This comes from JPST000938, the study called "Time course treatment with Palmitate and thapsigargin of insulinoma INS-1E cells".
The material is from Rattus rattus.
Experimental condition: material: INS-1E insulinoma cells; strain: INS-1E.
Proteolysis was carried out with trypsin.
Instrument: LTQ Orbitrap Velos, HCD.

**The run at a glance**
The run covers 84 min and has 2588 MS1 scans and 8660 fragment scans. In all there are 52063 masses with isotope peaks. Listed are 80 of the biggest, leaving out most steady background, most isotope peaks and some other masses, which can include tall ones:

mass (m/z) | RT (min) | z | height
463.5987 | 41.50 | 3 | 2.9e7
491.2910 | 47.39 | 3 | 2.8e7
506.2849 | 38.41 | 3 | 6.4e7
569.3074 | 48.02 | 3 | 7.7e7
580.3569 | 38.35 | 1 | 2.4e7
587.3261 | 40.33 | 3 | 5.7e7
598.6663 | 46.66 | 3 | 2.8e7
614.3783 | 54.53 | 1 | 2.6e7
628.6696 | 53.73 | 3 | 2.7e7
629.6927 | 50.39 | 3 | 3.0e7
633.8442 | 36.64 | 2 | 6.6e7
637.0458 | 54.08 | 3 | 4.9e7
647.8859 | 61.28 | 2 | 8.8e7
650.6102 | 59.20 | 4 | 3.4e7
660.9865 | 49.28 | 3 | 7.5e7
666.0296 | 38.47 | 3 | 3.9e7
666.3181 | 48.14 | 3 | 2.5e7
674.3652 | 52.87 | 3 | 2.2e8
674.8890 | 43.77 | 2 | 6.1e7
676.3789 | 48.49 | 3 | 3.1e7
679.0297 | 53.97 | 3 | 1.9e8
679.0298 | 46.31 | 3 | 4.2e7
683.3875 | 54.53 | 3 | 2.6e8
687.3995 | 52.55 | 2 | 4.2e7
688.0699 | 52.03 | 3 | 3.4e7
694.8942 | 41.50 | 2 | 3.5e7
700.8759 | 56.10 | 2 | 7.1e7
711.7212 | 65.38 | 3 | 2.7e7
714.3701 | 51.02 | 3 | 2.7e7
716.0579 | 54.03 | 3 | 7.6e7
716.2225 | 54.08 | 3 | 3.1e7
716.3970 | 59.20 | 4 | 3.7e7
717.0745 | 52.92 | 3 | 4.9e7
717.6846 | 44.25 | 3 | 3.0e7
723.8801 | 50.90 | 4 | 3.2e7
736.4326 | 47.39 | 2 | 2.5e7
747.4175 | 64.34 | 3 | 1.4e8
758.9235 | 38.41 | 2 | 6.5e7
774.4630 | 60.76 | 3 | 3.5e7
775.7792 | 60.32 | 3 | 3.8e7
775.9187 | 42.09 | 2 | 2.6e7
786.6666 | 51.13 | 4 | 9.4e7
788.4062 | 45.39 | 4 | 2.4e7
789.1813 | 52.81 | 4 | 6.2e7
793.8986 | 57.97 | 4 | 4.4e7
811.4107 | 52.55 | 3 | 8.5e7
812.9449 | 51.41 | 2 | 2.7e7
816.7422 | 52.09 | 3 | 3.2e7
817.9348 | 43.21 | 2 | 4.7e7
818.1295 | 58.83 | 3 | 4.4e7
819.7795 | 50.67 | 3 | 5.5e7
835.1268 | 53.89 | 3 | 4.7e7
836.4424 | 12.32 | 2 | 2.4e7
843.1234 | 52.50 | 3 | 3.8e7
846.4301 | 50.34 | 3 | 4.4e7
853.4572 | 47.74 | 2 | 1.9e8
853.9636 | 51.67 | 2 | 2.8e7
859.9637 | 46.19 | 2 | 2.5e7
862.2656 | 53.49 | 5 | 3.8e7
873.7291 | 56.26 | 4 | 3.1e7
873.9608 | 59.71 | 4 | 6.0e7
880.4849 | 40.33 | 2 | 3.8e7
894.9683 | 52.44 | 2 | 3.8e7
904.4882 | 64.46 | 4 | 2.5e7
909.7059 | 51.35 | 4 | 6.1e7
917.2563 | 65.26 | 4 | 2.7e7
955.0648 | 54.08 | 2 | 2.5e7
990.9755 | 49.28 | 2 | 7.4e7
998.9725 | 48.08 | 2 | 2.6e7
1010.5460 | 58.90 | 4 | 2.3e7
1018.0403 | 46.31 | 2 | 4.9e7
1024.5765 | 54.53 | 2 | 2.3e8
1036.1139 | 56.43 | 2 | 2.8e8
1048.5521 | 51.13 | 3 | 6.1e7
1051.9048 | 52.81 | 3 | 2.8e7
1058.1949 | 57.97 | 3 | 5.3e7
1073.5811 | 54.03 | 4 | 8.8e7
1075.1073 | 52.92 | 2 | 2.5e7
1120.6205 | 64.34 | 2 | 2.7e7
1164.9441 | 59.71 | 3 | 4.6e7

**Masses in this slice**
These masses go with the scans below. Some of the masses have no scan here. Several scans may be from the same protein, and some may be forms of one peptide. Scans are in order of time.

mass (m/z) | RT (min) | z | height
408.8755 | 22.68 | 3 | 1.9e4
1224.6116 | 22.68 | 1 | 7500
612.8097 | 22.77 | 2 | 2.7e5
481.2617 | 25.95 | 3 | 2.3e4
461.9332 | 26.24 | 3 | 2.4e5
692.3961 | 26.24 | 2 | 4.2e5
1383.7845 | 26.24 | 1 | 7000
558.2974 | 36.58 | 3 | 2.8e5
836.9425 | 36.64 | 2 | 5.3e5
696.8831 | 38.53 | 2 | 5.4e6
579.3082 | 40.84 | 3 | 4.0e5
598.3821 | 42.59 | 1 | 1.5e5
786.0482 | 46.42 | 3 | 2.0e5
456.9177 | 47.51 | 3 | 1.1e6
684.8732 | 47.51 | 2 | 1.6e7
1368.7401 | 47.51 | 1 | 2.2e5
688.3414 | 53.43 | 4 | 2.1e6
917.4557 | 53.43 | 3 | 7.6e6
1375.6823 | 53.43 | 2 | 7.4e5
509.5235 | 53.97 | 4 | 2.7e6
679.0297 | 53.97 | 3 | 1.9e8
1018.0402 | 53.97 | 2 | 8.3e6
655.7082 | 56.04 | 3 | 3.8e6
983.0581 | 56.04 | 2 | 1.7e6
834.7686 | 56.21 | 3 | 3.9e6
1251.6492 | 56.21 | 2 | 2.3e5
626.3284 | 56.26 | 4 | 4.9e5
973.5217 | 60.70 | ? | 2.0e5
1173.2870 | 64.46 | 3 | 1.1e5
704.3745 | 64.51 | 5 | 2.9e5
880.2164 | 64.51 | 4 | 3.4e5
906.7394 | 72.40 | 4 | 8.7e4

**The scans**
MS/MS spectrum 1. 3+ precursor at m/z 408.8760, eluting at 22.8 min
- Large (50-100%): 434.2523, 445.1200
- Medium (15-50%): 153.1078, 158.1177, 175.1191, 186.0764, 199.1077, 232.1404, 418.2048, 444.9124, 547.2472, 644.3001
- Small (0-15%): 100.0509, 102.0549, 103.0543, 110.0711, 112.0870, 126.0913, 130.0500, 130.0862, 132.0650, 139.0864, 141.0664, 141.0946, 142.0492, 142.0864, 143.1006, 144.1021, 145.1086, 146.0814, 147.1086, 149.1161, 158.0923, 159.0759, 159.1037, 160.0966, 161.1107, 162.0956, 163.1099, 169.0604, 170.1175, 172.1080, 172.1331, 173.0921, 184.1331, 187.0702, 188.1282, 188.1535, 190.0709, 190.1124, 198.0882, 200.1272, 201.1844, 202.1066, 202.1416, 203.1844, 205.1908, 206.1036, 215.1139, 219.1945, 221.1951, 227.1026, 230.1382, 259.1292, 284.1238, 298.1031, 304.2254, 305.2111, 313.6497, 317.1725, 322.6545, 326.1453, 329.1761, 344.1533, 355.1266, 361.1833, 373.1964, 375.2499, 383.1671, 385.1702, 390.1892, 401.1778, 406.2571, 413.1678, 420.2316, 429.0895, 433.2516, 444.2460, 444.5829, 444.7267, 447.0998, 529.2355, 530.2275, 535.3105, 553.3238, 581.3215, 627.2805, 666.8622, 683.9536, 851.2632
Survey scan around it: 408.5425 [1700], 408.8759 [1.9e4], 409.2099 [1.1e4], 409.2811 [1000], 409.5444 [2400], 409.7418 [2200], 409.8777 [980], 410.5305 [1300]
Fragment ions:
ion	m/z
imm E	102.0549
imm R-NH3	112.0870
y1-NH3	158.0923
y1	175.1191
y2-NH3	215.1139
y2	232.1404
internal-PEG	284.1238
whole tag	305.2111
y6-H2O++	313.6497
y6++	322.6545
y3-NH3	344.1533
y3	361.1833
y4-NH3	401.1778
a1	406.2571
internal-PEGE	413.1678
y4	418.2048
b1	434.2523
y5-H2O	529.2355
y5	547.2472
a2	553.3238
b2	581.3215
y6	644.3001
Top hit: (+304.21)-EFPEGEGR (confident)
From: Interferon-induced, double-stranded RNA-activated protein kinase (Eif2ak2, Q63184, Rattus norvegicus)

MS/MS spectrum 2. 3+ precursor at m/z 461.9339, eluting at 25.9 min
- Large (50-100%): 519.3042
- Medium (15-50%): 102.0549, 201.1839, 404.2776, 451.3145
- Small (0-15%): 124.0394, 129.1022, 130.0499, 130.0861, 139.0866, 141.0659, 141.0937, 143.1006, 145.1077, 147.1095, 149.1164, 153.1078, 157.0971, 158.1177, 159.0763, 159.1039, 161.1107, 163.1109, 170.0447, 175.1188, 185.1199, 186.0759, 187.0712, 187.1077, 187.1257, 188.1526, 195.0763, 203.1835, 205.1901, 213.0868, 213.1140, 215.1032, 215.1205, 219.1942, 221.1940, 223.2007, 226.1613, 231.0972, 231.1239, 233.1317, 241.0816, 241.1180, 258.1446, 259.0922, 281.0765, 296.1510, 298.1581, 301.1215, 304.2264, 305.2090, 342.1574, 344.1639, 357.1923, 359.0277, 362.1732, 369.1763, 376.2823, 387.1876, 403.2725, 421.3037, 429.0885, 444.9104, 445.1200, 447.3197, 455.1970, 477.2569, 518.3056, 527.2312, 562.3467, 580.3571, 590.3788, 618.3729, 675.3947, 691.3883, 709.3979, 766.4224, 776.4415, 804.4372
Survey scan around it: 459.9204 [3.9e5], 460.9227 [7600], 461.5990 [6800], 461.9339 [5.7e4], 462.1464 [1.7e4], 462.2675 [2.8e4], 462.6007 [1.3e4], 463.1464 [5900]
Fragment ions:
ion	m/z
imm E	102.0549
internal-VG-CO	129.1022
internal-VG	157.0971
internal-GE-CO	159.0763
internal-GE	187.0712
internal-DV-CO	187.1077
internal-DV	215.1032
y1++	226.1613
internal-EE-CO	231.0972
internal-EE-H2O	241.0816
internal-EE	259.0922
whole tag	305.2090
a1	376.2823
b1	404.2776
y1	451.3145
b2	519.3042
y2-H2O	562.3467
y2	580.3571
a3	590.3788
b3	618.3729
b4	675.3947
y3-H2O	691.3883
y3	709.3979
y4	766.4224
a5	776.4415
b5	804.4372
Top hit: (+304.21)-VDVGEEK(+304.21) (confident)
From: Cystatin-B (Cstb, P01041, Rattus norvegicus)

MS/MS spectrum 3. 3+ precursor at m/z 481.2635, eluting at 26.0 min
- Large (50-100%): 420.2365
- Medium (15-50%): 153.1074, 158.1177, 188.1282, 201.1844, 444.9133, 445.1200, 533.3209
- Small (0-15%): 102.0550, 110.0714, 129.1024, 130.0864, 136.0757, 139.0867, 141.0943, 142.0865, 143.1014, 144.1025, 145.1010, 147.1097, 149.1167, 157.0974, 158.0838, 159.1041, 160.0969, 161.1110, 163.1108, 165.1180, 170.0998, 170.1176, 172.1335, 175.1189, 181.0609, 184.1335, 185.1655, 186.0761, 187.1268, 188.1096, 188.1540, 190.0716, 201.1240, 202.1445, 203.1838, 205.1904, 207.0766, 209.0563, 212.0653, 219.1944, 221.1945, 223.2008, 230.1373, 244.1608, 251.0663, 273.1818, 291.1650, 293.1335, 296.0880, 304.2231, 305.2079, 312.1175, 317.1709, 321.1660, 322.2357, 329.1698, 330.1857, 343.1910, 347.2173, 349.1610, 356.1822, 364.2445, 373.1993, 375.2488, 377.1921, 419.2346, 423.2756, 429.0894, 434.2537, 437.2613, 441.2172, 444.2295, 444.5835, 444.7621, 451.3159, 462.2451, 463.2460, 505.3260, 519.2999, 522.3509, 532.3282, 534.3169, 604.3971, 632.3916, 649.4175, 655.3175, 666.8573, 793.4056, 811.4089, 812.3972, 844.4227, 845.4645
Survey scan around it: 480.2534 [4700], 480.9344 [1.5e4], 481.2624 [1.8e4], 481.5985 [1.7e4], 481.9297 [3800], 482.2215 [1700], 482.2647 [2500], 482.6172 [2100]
Fragment ions:
ion	m/z
imm Y	136.0757
whole tag	305.2079
Top hit: (+304.21)-LLSYGSAAGLAD (possible)
From: RCG59322 (rCG_59322, A6K7V0, Rattus norvegicus), if the peptide is right

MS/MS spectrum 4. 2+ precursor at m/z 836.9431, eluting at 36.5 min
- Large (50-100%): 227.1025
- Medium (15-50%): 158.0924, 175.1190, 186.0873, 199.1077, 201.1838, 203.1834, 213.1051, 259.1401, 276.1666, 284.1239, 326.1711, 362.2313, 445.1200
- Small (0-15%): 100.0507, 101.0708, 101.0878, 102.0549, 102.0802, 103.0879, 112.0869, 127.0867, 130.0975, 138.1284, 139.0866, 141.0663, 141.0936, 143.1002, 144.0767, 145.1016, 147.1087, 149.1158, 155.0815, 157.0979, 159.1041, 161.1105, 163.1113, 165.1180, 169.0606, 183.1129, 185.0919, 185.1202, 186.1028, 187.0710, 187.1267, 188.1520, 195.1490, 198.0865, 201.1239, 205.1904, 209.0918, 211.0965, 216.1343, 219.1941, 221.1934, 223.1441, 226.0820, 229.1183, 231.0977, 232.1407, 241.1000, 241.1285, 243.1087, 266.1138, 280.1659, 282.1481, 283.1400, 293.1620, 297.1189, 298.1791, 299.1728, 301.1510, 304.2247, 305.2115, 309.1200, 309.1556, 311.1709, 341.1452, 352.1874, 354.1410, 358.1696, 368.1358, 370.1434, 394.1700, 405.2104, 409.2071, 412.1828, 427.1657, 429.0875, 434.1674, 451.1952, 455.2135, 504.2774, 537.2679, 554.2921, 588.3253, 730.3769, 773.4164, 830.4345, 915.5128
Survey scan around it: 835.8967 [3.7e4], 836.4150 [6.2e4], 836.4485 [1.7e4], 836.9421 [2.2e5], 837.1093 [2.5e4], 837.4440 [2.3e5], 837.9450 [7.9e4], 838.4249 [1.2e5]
Fragment ions:
ion	m/z
imm Q	101.0708
imm E	102.0549
imm R-NH3	112.0869
y1-NH3	158.0924
y1	175.1190
internal-GQG	243.1087
y2-NH3	259.1401
internal-PEG-H2O	266.1138
y2	276.1666
internal-PEG	284.1239
internal-QGL	299.1728
whole tag	305.2115
internal-PEV	326.1711
b1	362.2313
y3	405.2104
internal-PEGQ	412.1828
internal-PEVE	455.2135
y4	504.2774
b3	588.3253
y6	730.3769
b5	773.4164
b6	830.4345
Top hit: (+304.21)-GPEGQGLPEVETR (confident)
From: Coiled-coil domain-containing protein 93 (Ccdc93, Q5BJT7, Rattus norvegicus)

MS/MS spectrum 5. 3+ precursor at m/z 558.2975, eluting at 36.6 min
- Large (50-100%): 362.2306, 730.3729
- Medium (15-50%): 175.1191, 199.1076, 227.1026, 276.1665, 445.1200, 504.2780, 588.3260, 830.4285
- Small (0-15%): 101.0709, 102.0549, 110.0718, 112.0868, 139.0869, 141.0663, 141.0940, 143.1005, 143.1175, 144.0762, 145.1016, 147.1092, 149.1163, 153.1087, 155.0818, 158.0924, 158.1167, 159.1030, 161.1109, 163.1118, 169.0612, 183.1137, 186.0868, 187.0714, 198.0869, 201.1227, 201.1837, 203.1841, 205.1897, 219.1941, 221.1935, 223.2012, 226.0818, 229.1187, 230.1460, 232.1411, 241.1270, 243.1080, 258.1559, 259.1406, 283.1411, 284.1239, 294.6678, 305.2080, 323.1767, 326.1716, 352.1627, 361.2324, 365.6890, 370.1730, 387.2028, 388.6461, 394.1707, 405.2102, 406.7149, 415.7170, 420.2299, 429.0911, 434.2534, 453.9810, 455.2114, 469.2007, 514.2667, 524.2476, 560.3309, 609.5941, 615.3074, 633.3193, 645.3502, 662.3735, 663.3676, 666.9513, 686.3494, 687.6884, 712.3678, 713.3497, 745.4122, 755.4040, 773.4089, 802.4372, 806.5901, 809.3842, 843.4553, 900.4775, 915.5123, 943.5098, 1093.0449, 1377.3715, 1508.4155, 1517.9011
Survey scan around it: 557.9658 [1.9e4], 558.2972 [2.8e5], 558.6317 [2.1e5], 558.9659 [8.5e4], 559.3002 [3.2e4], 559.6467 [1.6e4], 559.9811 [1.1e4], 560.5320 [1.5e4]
Same neutral mass as scan 4, in a different charge state and at about the same time. Shared peaks include scan 4's b3, b5, b6, y1, y2, y3, y4 and y6.
Fragment ions:
ion	m/z
imm Q	101.0709
imm E	102.0549
imm R-NH3	112.0868
y1-NH3	158.0924
internal-EG-H2O	169.0612
y1	175.1191
internal-GQ	186.0868
internal-EG	187.0714
internal-PE-CO	199.1076
internal-EV-CO	201.1227
internal-PE	227.1026
internal-EV	229.1187
internal-GQG	243.1080
y2-H2O	258.1559
y2-NH3	259.1406
y2	276.1665
internal-PEG	284.1239
whole tag	305.2080
internal-PEV	326.1716
b1	362.2306
y6++	365.6890
y3-H2O	387.2028
y3	405.2102
internal-PEVE	455.2114
internal-PEGQG	469.2007
y4	504.2780
a3	560.3309
b3	588.3260
y5-H2O	615.3074
y5	633.3193
b4	645.3502
y6-H2O	712.3678
y6-NH3	713.3497
y6	730.3729
a5	745.4122
b5-H2O	755.4040
b5	773.4089
a6	802.4372
b6	830.4285
y7	843.4553
y8	900.4775
a7	915.5123
b7	943.5098
Top hit: (+304.21)-GPEGQGLPEVETR (confident)
From: Coiled-coil domain-containing protein 93 (Ccdc93, Q5BJT7, Rattus norvegicus)

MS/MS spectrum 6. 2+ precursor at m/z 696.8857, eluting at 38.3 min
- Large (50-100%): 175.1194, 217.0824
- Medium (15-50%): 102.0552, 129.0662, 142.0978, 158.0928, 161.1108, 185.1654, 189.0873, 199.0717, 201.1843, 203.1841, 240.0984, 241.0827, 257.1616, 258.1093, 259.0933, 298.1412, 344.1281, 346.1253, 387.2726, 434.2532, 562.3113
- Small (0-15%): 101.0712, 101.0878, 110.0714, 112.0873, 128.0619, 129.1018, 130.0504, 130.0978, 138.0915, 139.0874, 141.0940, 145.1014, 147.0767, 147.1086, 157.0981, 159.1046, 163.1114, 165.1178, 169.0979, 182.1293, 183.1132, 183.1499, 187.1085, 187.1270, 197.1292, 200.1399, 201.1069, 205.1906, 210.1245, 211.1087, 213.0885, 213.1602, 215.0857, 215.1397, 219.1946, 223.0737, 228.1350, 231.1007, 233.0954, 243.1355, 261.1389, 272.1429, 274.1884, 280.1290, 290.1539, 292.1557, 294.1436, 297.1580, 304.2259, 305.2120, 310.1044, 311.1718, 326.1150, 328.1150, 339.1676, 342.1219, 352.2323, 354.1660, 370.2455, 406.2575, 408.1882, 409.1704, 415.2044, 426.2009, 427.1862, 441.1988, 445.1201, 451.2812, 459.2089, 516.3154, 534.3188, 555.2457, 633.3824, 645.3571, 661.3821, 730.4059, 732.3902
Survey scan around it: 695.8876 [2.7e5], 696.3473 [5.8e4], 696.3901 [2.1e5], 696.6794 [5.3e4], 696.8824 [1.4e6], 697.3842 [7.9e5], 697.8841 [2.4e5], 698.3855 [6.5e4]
Fragment ions:
ion	m/z
imm Q	101.0712
imm E	102.0552
imm R-NH3	112.0873
y1-NH3	158.0928
y1	175.1194
y2-NH3	257.1616
y2	274.1884
whole tag	305.2120
internal-SEE-H2O	328.1150
internal-SEE	346.1253
y3-NH3	370.2455
y3	387.2726
a1	406.2575
b1	434.2532
internal-SEEL	459.2089
y4	516.3154
a2	534.3188
b2	562.3113
a3	633.3824
y5	645.3571
b3	661.3821
b4-H2O	730.4059
y6	732.3902
Top hit: (+304.21)-EQVSEELVR (confident)
From: Rab GTPase-binding effector protein 1 (Rabep1, O35550, Rattus norvegicus)

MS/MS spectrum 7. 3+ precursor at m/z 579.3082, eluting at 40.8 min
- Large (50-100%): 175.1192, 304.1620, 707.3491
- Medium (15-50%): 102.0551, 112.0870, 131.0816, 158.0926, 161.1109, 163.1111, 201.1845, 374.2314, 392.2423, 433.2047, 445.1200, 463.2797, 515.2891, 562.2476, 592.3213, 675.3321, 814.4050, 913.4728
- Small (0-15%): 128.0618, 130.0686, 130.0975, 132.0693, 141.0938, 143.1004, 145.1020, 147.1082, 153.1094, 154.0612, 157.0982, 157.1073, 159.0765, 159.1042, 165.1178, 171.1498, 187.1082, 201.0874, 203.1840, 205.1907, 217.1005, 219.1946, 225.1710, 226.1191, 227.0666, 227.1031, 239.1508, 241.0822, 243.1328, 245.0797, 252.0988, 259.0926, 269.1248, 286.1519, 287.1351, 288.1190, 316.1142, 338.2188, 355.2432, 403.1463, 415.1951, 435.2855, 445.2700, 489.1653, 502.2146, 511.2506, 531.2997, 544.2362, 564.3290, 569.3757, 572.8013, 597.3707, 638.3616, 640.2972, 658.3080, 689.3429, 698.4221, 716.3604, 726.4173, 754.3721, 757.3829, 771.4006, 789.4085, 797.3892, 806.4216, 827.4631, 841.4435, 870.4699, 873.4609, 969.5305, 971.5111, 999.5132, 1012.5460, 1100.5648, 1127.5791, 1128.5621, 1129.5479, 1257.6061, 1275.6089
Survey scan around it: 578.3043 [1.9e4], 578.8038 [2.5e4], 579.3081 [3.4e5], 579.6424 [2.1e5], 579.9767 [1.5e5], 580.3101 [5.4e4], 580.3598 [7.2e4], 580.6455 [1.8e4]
Fragment ions:
ion	m/z
imm E	102.0551
imm R-NH3	112.0870
y1-H2O	157.1073
y1-NH3	158.0926
y1	175.1192
internal-AE	201.0874
internal-ED-H2O	227.0666
internal-EE-H2O	241.0822
internal-LE	243.1328
internal-ED	245.0797
internal-EE	259.0926
y2-H2O	286.1519
y2-NH3	287.1351
y2	304.1620
internal-AED	316.1142
internal-VVR	355.2432
b1	392.2423
y3-H2O	415.1951
y3	433.2047
a2	435.2855
b2-H2O	445.2700
b2	463.2797
y8++	515.2891
b7++	531.2997
y4-H2O	544.2362
y4	562.2476
a3	564.3290
y9++	572.8013
b3	592.3213
y5-NH3	658.3080
y5	675.3321
b4-H2O	689.3429
b4	707.3491
b5	806.4216
y6-NH3	814.4050
y7-NH3	913.4728
y8-NH3	1012.5460
y9-NH3	1127.5791
Top hit: (+304.21)-SAEDVVRLEEER (confident)
From: WWC family member 3 (Wwc3, M0R8P6, Rattus norvegicus)

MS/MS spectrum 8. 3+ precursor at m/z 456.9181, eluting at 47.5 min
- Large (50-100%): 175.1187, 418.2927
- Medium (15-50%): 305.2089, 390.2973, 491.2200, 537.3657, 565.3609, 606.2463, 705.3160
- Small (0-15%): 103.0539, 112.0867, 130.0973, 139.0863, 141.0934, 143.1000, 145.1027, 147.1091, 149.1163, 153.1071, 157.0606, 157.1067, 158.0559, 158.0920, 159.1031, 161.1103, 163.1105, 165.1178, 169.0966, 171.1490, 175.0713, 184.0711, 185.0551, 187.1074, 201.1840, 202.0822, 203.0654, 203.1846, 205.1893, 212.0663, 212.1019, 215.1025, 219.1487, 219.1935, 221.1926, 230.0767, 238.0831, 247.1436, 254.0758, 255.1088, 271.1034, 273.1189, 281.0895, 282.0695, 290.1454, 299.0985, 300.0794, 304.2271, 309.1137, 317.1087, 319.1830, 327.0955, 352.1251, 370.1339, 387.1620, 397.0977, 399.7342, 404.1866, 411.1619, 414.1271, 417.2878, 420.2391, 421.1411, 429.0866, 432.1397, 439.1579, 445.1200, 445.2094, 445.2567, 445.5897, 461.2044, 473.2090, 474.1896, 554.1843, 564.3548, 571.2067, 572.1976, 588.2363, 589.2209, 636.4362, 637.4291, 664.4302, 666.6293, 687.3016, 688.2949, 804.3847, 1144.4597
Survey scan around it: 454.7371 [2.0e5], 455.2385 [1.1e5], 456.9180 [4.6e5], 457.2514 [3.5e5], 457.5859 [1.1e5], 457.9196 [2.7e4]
Fragment ions:
ion	m/z
imm R-NH3	112.0867
y1-H2O	157.1067
y1-NH3	158.0920
y1	175.1187
y2-NH3	273.1189
y2	290.1454
whole tag	305.2089
a1	390.2973
b1	418.2927
a2	537.3657
b2	565.3609
y7	804.3847
Top hit: (+304.21)-IFTNPTTDR (confident)
From: Vacuolar protein sorting 13 homolog A (Vps13a, A0A8I5ZVN0, Rattus norvegicus)

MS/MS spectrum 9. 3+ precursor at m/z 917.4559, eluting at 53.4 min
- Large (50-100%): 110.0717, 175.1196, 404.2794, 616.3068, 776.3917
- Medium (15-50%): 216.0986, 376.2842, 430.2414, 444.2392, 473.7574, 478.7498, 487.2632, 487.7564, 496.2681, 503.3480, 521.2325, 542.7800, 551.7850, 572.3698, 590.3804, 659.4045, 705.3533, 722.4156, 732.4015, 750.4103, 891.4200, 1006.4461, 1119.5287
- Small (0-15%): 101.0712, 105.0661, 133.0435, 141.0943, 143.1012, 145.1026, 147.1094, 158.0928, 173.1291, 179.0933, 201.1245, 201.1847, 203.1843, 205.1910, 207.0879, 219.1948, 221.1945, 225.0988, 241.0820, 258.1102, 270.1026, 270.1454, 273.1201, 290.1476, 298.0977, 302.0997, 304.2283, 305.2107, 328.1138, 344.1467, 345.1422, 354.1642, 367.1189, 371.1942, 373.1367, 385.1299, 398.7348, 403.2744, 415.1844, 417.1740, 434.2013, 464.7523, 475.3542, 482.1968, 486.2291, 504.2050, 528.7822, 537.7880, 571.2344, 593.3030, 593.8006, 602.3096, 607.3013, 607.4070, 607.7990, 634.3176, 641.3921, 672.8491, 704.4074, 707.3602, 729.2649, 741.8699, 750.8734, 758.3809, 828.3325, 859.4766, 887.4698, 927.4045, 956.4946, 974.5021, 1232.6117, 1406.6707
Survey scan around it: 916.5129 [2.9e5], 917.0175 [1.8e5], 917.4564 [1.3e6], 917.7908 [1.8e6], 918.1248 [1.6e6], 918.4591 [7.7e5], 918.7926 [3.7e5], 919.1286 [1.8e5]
Fragment ions:
ion	m/z
imm Q	101.0712
imm H	110.0717
imm C(cam)	133.0435
y1-NH3	158.0928
internal-LS-CO	173.1291
y1	175.1196
internal-LS	201.1245
internal-HS-H2O	207.0879
internal-SQ	216.0986
internal-HS	225.0988
internal-QE	258.1102
internal-C(+57.02)H-CO	270.1026
y2-NH3	273.1201
y2	290.1476
internal-C(+57.02)H	298.0977
internal-DDA	302.0997
whole tag	305.2107
internal-LDD	344.1467
internal-SQE	345.1422
internal-SC(+57.02)H-H2O	367.1189
internal-QEL	371.1942
internal-DDAA	373.1367
a1	376.2842
internal-SC(+57.02)H	385.1299
b1	404.2794
internal-LDDA	415.1844
y4-NH3	417.1740
y4	434.2013
b5++	444.2392
a2	475.3542
b6-H2O++	478.7498
internal-HSQE	482.1968
b6++	487.7564
b2	503.3480
y5-NH3	504.2050
y5	521.2325
b7-H2O++	542.7800
b7++	551.7850
b3-H2O	572.3698
b3	590.3804
b8-H2O++	607.3013
b8-NH3++	607.7990
b8++	616.3068
y6	634.3176
b9++	672.8491
y7	705.3533
b10-H2O++	707.3602
a4	722.4156
b4-H2O	732.4015
b4	750.4103
b11-H2O++	750.8734
y8-H2O	758.3809
y8	776.3917
a5	859.4766
b5	887.4698
y9	891.4200
b6-H2O	956.4946
b6	974.5021
y10	1006.4461
y11	1119.5287
y12	1232.6117
y14	1406.6707
Top hit: (+304.21)-VVSC(+57.02)HSQELSSILDDAALSGSDR (confident)
From: Condensin complex subunit 1 (Ncapd2, A6ILS7, Rattus norvegicus)

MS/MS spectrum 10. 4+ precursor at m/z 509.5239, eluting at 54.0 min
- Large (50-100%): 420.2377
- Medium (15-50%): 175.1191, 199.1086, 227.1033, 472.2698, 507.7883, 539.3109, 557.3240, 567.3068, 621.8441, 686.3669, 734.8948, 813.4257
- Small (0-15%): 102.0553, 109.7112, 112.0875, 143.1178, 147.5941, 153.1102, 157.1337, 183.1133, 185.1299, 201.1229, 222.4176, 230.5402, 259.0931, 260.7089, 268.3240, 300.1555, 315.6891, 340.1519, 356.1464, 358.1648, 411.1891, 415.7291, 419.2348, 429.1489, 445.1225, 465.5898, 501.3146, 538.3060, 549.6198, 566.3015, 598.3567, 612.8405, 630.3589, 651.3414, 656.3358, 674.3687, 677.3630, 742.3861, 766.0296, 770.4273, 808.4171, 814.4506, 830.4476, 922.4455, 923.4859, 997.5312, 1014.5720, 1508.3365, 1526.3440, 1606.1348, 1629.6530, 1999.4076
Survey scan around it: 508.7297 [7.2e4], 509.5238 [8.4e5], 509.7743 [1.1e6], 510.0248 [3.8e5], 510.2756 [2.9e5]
Fragment ions:
ion	m/z
imm E	102.0553
imm R-NH3	112.0875
internal-AI-CO	157.1337
y1	175.1191
internal-AI	185.1299
internal-PE-CO	199.1086
internal-PE	227.1033
internal-EE	259.0931
internal-EVA	300.1555
y5++	315.6891
internal-EEV-H2O	340.1519
internal-PEE	356.1464
internal-EEV	358.1648
y7++	415.7291
b1	420.2377
y8++	472.2698
y9++	507.7883
a2	539.3109
y10++	557.3240
b2	567.3068
y11-H2O++	612.8405
y11++	621.8441
y5	630.3589
y12-H2O++	677.3630
y12++	686.3669
y13++	734.8948
y6-NH3	742.3861
y14++	808.4171
y7-NH3	813.4257
y7	830.4476
b5	922.4455
y9-NH3	997.5312
y9	1014.5720
Top hit: (+304.21)-DFPEEVAIAEELGRR (confident)
From: Glucagon, isoform CRA_a (Gcg, A6HLV7, Rattus norvegicus)

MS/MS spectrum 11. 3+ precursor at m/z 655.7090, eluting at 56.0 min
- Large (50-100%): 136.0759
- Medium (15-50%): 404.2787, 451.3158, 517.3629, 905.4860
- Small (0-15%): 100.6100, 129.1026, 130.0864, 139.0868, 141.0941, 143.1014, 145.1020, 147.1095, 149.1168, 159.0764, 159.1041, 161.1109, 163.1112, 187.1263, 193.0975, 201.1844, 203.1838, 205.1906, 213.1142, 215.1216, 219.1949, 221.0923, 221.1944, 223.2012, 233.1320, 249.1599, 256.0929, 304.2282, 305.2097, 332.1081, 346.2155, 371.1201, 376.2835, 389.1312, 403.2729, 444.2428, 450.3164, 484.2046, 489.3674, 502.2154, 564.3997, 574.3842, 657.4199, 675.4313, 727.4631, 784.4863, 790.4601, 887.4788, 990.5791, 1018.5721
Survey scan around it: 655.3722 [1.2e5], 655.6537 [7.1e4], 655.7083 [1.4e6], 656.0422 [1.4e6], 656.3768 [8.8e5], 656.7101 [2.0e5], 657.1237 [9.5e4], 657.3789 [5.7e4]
Fragment ions:
ion	m/z
imm Y	136.0759
internal-GT	159.0764
internal-YG-CO	193.0975
internal-YG	221.0923
whole tag	305.2097
internal-TDD	332.1081
a1	376.2835
internal-GTDD	389.1312
b1	404.2787
y1	451.3158
a2	489.3674
b2	517.3629
y2	564.3997
b3	574.3842
b4-H2O	657.4199
b4	675.4313
y3	727.4631
y4	784.4863
b5	790.4601
b6-H2O	887.4788
b6	905.4860
a7	990.5791
b7	1018.5721
Top hit: (+304.21)-VLGTDDLYGYLK(+304.21) (confident)
From: Casein kinase II subunit alpha (Csnk2a2, F7FH41, Rattus norvegicus)

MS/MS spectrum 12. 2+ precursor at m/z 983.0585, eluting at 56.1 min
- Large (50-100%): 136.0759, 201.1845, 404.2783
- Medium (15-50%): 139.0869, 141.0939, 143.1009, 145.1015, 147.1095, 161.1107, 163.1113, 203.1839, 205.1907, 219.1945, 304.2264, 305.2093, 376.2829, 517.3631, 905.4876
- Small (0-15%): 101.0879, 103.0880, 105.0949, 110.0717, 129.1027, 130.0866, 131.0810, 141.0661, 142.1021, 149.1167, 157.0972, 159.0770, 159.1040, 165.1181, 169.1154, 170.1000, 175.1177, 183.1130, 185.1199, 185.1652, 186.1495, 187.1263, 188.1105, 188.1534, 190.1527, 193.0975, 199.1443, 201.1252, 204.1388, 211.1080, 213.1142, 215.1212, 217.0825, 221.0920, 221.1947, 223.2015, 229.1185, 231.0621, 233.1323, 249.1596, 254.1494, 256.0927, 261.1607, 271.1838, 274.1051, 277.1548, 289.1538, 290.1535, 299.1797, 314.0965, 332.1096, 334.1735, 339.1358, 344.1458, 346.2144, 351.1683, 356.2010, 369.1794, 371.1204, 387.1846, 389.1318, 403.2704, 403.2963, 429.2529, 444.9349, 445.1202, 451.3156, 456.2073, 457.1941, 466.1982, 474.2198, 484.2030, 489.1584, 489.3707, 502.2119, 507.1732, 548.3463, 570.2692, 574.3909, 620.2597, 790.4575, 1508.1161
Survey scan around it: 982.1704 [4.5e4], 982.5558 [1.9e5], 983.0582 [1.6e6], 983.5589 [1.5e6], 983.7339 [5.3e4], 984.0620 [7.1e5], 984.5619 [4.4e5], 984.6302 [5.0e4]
Same neutral mass as scan 11, at another charge and at about the same time. Recurring here: that scan's b1, b2, b3, b5, b6 and y1.
Fragment ions:
ion	m/z
imm Y	136.0759
internal-GTD-H2O	256.0927
internal-GTD	274.1051
whole tag	305.2093
internal-TDD-H2O	314.0965
internal-TDD	332.1096
internal-LYG	334.1735
internal-DDL	344.1458
a1	376.2829
internal-LGTD	387.1846
internal-GTDD	389.1318
b1	404.2783
y1	451.3156
a2	489.3707
b2	517.3631
b3	574.3909
b5	790.4575
b6	905.4876
Top hit: (+304.21)-VLGTDDLYGYLK(+304.21) (confident)
From: Casein kinase II subunit alpha (Csnk2a2, F7FH41, Rattus norvegicus)

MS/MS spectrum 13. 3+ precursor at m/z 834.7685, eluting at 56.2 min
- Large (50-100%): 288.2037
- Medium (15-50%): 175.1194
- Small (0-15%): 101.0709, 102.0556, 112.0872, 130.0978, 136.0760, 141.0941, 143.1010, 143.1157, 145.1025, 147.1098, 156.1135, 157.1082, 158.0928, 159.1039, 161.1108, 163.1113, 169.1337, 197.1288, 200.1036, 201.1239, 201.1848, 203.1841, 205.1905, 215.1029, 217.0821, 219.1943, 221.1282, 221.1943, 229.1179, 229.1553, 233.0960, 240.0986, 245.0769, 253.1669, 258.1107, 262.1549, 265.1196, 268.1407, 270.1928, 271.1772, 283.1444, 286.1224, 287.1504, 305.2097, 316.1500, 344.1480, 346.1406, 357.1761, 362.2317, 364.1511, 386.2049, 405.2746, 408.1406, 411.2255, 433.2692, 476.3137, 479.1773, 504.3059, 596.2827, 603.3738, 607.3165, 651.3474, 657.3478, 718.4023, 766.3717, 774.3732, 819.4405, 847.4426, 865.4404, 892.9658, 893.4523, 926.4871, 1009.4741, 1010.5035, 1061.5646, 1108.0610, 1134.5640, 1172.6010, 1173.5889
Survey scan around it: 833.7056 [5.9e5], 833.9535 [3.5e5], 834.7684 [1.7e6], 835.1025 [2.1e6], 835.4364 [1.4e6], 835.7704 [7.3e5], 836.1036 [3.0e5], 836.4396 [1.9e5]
Fragment ions:
ion	m/z
imm Q	101.0709
imm E	102.0556
imm R-NH3	112.0872
imm Y	136.0760
y1-H2O	157.1082
y1-NH3	158.0928
internal-PV-CO	169.1337
y1	175.1194
internal-PV	197.1288
internal-DI-CO	201.1239
internal-VD	215.1029
internal-DT	217.0821
internal-DI	229.1179
internal-DE	245.0769
y2-H2O	270.1928
y2-NH3	271.1772
y2	288.2037
whole tag	305.2097
internal-VDT	316.1500
internal-VDE	344.1480
internal-DTF-H2O	346.1406
internal-AAVD	357.1761
b1	362.2317
internal-DTF	364.1511
y3-NH3	386.2049
a2	405.2746
internal-DEY	408.1406
internal-PVVD	411.2255
b2	433.2692
a3	476.3137
internal-DTFD	479.1773
b3	504.3059
internal-EYFR	596.2827
b4	603.3738
y5	651.3474
b9++	657.3478
b5	718.4023
y6	766.3717
b12++	819.4405
b6	847.4426
y7	865.4404
y14++	892.9658
y14++ isotope	893.4523
b14++	926.4871
b7	1010.5035
y9	1061.5646
b17++	1108.0610
y10-NH3	1172.6010
y10-NH3 isotope	1173.5889
Top hit: (+304.21)-GAAVDEYFRQPVVDTFDIR (confident)
From: Histone-arginine methyltransferase CARM1 (Carm1, Q4AE70, Rattus norvegicus)

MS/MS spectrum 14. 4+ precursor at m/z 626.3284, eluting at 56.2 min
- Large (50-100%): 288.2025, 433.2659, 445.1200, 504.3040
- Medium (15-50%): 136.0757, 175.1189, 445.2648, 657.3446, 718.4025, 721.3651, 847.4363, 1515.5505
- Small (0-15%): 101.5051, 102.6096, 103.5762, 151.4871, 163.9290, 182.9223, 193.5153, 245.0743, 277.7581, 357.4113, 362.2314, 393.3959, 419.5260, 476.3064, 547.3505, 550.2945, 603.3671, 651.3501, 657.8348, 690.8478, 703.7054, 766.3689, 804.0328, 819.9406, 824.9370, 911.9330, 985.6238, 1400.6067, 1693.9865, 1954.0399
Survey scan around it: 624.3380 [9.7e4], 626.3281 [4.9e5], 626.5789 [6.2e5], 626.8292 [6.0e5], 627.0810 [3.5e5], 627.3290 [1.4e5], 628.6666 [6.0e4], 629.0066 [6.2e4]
The same neutral mass as scan 13, in a different charge state and at about the same time. Recurring here: that scan's b4, b5, b6, b9++, y1, y2, y5 and y6.
Fragment ions:
ion	m/z
imm Y	136.0757
y1	175.1189
internal-DE	245.0743
y2	288.2025
b1	362.2314
b2	433.2659
a3	476.3064
b3	504.3040
y4	550.2945
b4	603.3671
y5	651.3501
b9++	657.3446
b9++ isotope	657.8348
b5	718.4025
b10++	721.3651
y6	766.3689
b6	847.4363
Top hit: (+304.21)-GAAVDEYFRQPVVDTFDIR (confident)
From: Histone-arginine methyltransferase CARM1 (Carm1, Q4AE70, Rattus norvegicus)

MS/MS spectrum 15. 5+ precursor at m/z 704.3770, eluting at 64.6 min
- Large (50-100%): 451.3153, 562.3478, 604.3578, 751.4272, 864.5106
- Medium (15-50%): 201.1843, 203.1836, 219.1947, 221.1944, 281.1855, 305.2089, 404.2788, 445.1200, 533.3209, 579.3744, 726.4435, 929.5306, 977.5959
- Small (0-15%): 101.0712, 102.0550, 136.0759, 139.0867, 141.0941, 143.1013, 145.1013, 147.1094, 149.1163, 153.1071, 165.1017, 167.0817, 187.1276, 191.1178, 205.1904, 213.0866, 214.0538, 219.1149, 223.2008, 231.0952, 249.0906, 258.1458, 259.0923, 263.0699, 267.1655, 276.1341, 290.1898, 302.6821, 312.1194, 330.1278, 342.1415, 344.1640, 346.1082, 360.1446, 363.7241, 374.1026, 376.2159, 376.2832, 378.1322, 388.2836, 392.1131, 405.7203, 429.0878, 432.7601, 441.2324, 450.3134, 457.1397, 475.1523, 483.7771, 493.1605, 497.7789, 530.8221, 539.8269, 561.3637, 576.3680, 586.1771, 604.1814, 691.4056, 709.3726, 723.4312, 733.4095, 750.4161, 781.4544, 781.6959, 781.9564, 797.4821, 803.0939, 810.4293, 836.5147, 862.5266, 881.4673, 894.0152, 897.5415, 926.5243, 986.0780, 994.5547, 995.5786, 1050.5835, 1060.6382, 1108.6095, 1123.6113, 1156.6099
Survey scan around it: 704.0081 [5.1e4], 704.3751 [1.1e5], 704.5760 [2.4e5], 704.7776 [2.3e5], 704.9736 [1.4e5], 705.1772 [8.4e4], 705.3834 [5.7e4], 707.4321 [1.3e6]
Fragment ions:
ion	m/z
imm Q	101.0712
imm E	102.0550
internal-AF-CO	191.1178
internal-TE-H2O	213.0866
internal-AF	219.1149
internal-TE	231.0952
internal-TM(+15.99)	249.0906
internal-EE	259.0923
internal-DM(+15.99)	263.0699
internal-FQ	276.1341
y2++	290.1898
whole tag	305.2089
internal-EEA-H2O	312.1194
internal-EEA	330.1278
internal-TEE	360.1446
y3++	363.7241
internal-EDM(+15.99)-H2O	374.1026
a1	376.2832
internal-TM(+15.99)E	378.1322
internal-EDM(+15.99)	392.1131
b1	404.2788
y1	451.3153
internal-EDM(+15.99)T	493.1605
b2	533.3209
y2-H2O	561.3637
y2-NH3	562.3478
a3	576.3680
y2	579.3744
b3	604.3578
internal-M(+15.99)EK(+304.21)	709.3726
a4	723.4312
y3	726.4435
b4-H2O	733.4095
b4	751.4272
y4	797.4821
internal-TM(+15.99)EK(+304.21)	810.4293
a5	836.5147
b5	864.5106
b10++	894.0152
y5	926.5243
b11++	929.5306
b6	977.5959
b12++	986.0780
b13++	1050.5835
b7-H2O	1060.6382
y7	1156.6099
Top hit: (+304.21)-VEAFLITM(+15.99)EK(+304.21)AIEDM(+15.99)TEEAFQK(+304.21) (confident)
From: Insulin-degrading enzyme (Ide, P35559, Rattus norvegicus)

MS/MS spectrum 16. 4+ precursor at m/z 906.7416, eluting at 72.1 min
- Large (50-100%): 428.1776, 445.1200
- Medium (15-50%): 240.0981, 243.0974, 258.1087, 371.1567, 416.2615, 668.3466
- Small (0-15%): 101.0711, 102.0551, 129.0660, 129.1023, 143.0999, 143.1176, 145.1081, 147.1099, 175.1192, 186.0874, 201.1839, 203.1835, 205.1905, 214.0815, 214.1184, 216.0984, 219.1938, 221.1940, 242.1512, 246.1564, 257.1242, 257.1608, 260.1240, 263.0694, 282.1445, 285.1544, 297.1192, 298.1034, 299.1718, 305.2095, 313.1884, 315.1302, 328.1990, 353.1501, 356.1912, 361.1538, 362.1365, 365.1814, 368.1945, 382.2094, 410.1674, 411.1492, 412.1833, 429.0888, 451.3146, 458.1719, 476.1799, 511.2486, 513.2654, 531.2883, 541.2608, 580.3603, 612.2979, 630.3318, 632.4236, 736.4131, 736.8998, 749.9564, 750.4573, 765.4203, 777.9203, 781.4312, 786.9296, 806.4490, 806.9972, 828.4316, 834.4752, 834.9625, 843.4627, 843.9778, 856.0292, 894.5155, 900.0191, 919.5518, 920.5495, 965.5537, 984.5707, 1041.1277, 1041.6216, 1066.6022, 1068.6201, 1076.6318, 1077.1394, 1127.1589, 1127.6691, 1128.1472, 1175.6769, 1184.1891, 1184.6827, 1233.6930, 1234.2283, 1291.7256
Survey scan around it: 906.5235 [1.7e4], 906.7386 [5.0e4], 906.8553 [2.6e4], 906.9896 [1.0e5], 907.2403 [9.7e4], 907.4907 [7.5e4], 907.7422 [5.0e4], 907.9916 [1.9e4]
Fragment ions:
ion	m/z
imm Q	101.0711
imm E	102.0551
y1	175.1192
b2	243.0974
y2	246.1564
whole tag	305.2095
y7-NH3++	382.2094
b4-H2O	411.1492
y4	416.2615
y5-NH3	513.2654
Top hit: (+42.01)-AEEGIAAGGVM(+15.99)DVNTALQEVLK(+304.21)TALIHNGLAR (possible)
From: a variant or close relative of Small ribosomal subunit protein eS12 (Rps12, P63324, Rattus norvegicus), if the peptide is right

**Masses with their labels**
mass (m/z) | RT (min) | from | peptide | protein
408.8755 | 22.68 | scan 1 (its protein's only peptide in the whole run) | (+304.21)-EFPEGEGR | Eif2ak2 (rests on one peptide)
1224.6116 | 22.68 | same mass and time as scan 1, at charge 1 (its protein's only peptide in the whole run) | (+304.21)-EFPEGEGR | Eif2ak2 (rests on one peptide)
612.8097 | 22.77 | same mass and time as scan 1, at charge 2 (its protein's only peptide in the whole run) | (+304.21)-EFPEGEGR | Eif2ak2 (rests on one peptide)
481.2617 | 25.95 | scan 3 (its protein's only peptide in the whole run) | (+304.21)-LLSYGSAAGLAD (uncertain) | RCG59322 (A6K7V0), if the peptide is right (rests on one peptide)
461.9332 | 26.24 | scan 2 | (+304.21)-VDVGEEK(+304.21) | Cstb
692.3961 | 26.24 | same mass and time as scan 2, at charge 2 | (+304.21)-VDVGEEK(+304.21) | Cstb
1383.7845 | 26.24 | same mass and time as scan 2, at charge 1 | (+304.21)-VDVGEEK(+304.21) | Cstb
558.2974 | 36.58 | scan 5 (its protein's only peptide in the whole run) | (+304.21)-GPEGQGLPEVETR | Ccdc93 (rests on one peptide)
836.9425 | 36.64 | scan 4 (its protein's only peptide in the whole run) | (+304.21)-GPEGQGLPEVETR | Ccdc93 (rests on one peptide)
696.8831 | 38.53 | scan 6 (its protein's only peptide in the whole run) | (+304.21)-EQVSEELVR | Rabep1 (rests on one peptide)
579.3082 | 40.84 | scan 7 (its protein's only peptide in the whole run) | (+304.21)-SAEDVVRLEEER | Wwc3 (rests on one peptide)
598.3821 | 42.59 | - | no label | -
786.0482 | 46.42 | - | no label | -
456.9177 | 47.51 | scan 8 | (+304.21)-IFTNPTTDR | Vps13a
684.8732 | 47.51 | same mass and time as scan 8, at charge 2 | (+304.21)-IFTNPTTDR | Vps13a
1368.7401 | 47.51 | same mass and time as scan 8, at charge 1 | (+304.21)-IFTNPTTDR | Vps13a
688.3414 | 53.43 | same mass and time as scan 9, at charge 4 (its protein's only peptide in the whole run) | (+304.21)-VVSC(+57.02)HSQELSSILDDAALSGSDR | Ncapd2 (rests on one peptide)
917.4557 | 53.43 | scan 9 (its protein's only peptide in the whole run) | (+304.21)-VVSC(+57.02)HSQELSSILDDAALSGSDR | Ncapd2 (rests on one peptide)
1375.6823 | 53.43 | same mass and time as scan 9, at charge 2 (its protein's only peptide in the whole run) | (+304.21)-VVSC(+57.02)HSQELSSILDDAALSGSDR | Ncapd2 (rests on one peptide)
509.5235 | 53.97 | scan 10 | (+304.21)-DFPEEVAIAEELGRR | Gcg
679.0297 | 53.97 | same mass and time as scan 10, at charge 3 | (+304.21)-DFPEEVAIAEELGRR | Gcg
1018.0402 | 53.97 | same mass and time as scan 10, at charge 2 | (+304.21)-DFPEEVAIAEELGRR | Gcg
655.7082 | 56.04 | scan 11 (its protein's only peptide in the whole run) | (+304.21)-VLGTDDLYGYLK(+304.21) | Csnk2a2 (rests on one peptide)
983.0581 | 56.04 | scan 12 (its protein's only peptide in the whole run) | (+304.21)-VLGTDDLYGYLK(+304.21) | Csnk2a2 (rests on one peptide)
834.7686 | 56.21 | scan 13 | (+304.21)-GAAVDEYFRQPVVDTFDIR | Carm1
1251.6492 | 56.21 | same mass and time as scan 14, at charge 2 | (+304.21)-GAAVDEYFRQPVVDTFDIR | Carm1
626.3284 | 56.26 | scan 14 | (+304.21)-GAAVDEYFRQPVVDTFDIR | Carm1
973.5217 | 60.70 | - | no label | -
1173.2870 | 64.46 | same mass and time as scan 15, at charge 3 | (+304.21)-VEAFLITM(+15.99)EK(+304.21)AIEDM(+15.99)TEEAFQK(+304.21) | Ide
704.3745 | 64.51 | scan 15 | (+304.21)-VEAFLITM(+15.99)EK(+304.21)AIEDM(+15.99)TEEAFQK(+304.21) | Ide
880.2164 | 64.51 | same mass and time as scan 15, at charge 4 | (+304.21)-VEAFLITM(+15.99)EK(+304.21)AIEDM(+15.99)TEEAFQK(+304.21) | Ide
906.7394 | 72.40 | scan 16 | (+42.01)-AEEGIAAGGVM(+15.99)DVNTALQEVLK(+304.21)TALIHNGLAR (uncertain) | a variant or close relative of Rps12, if the peptide is right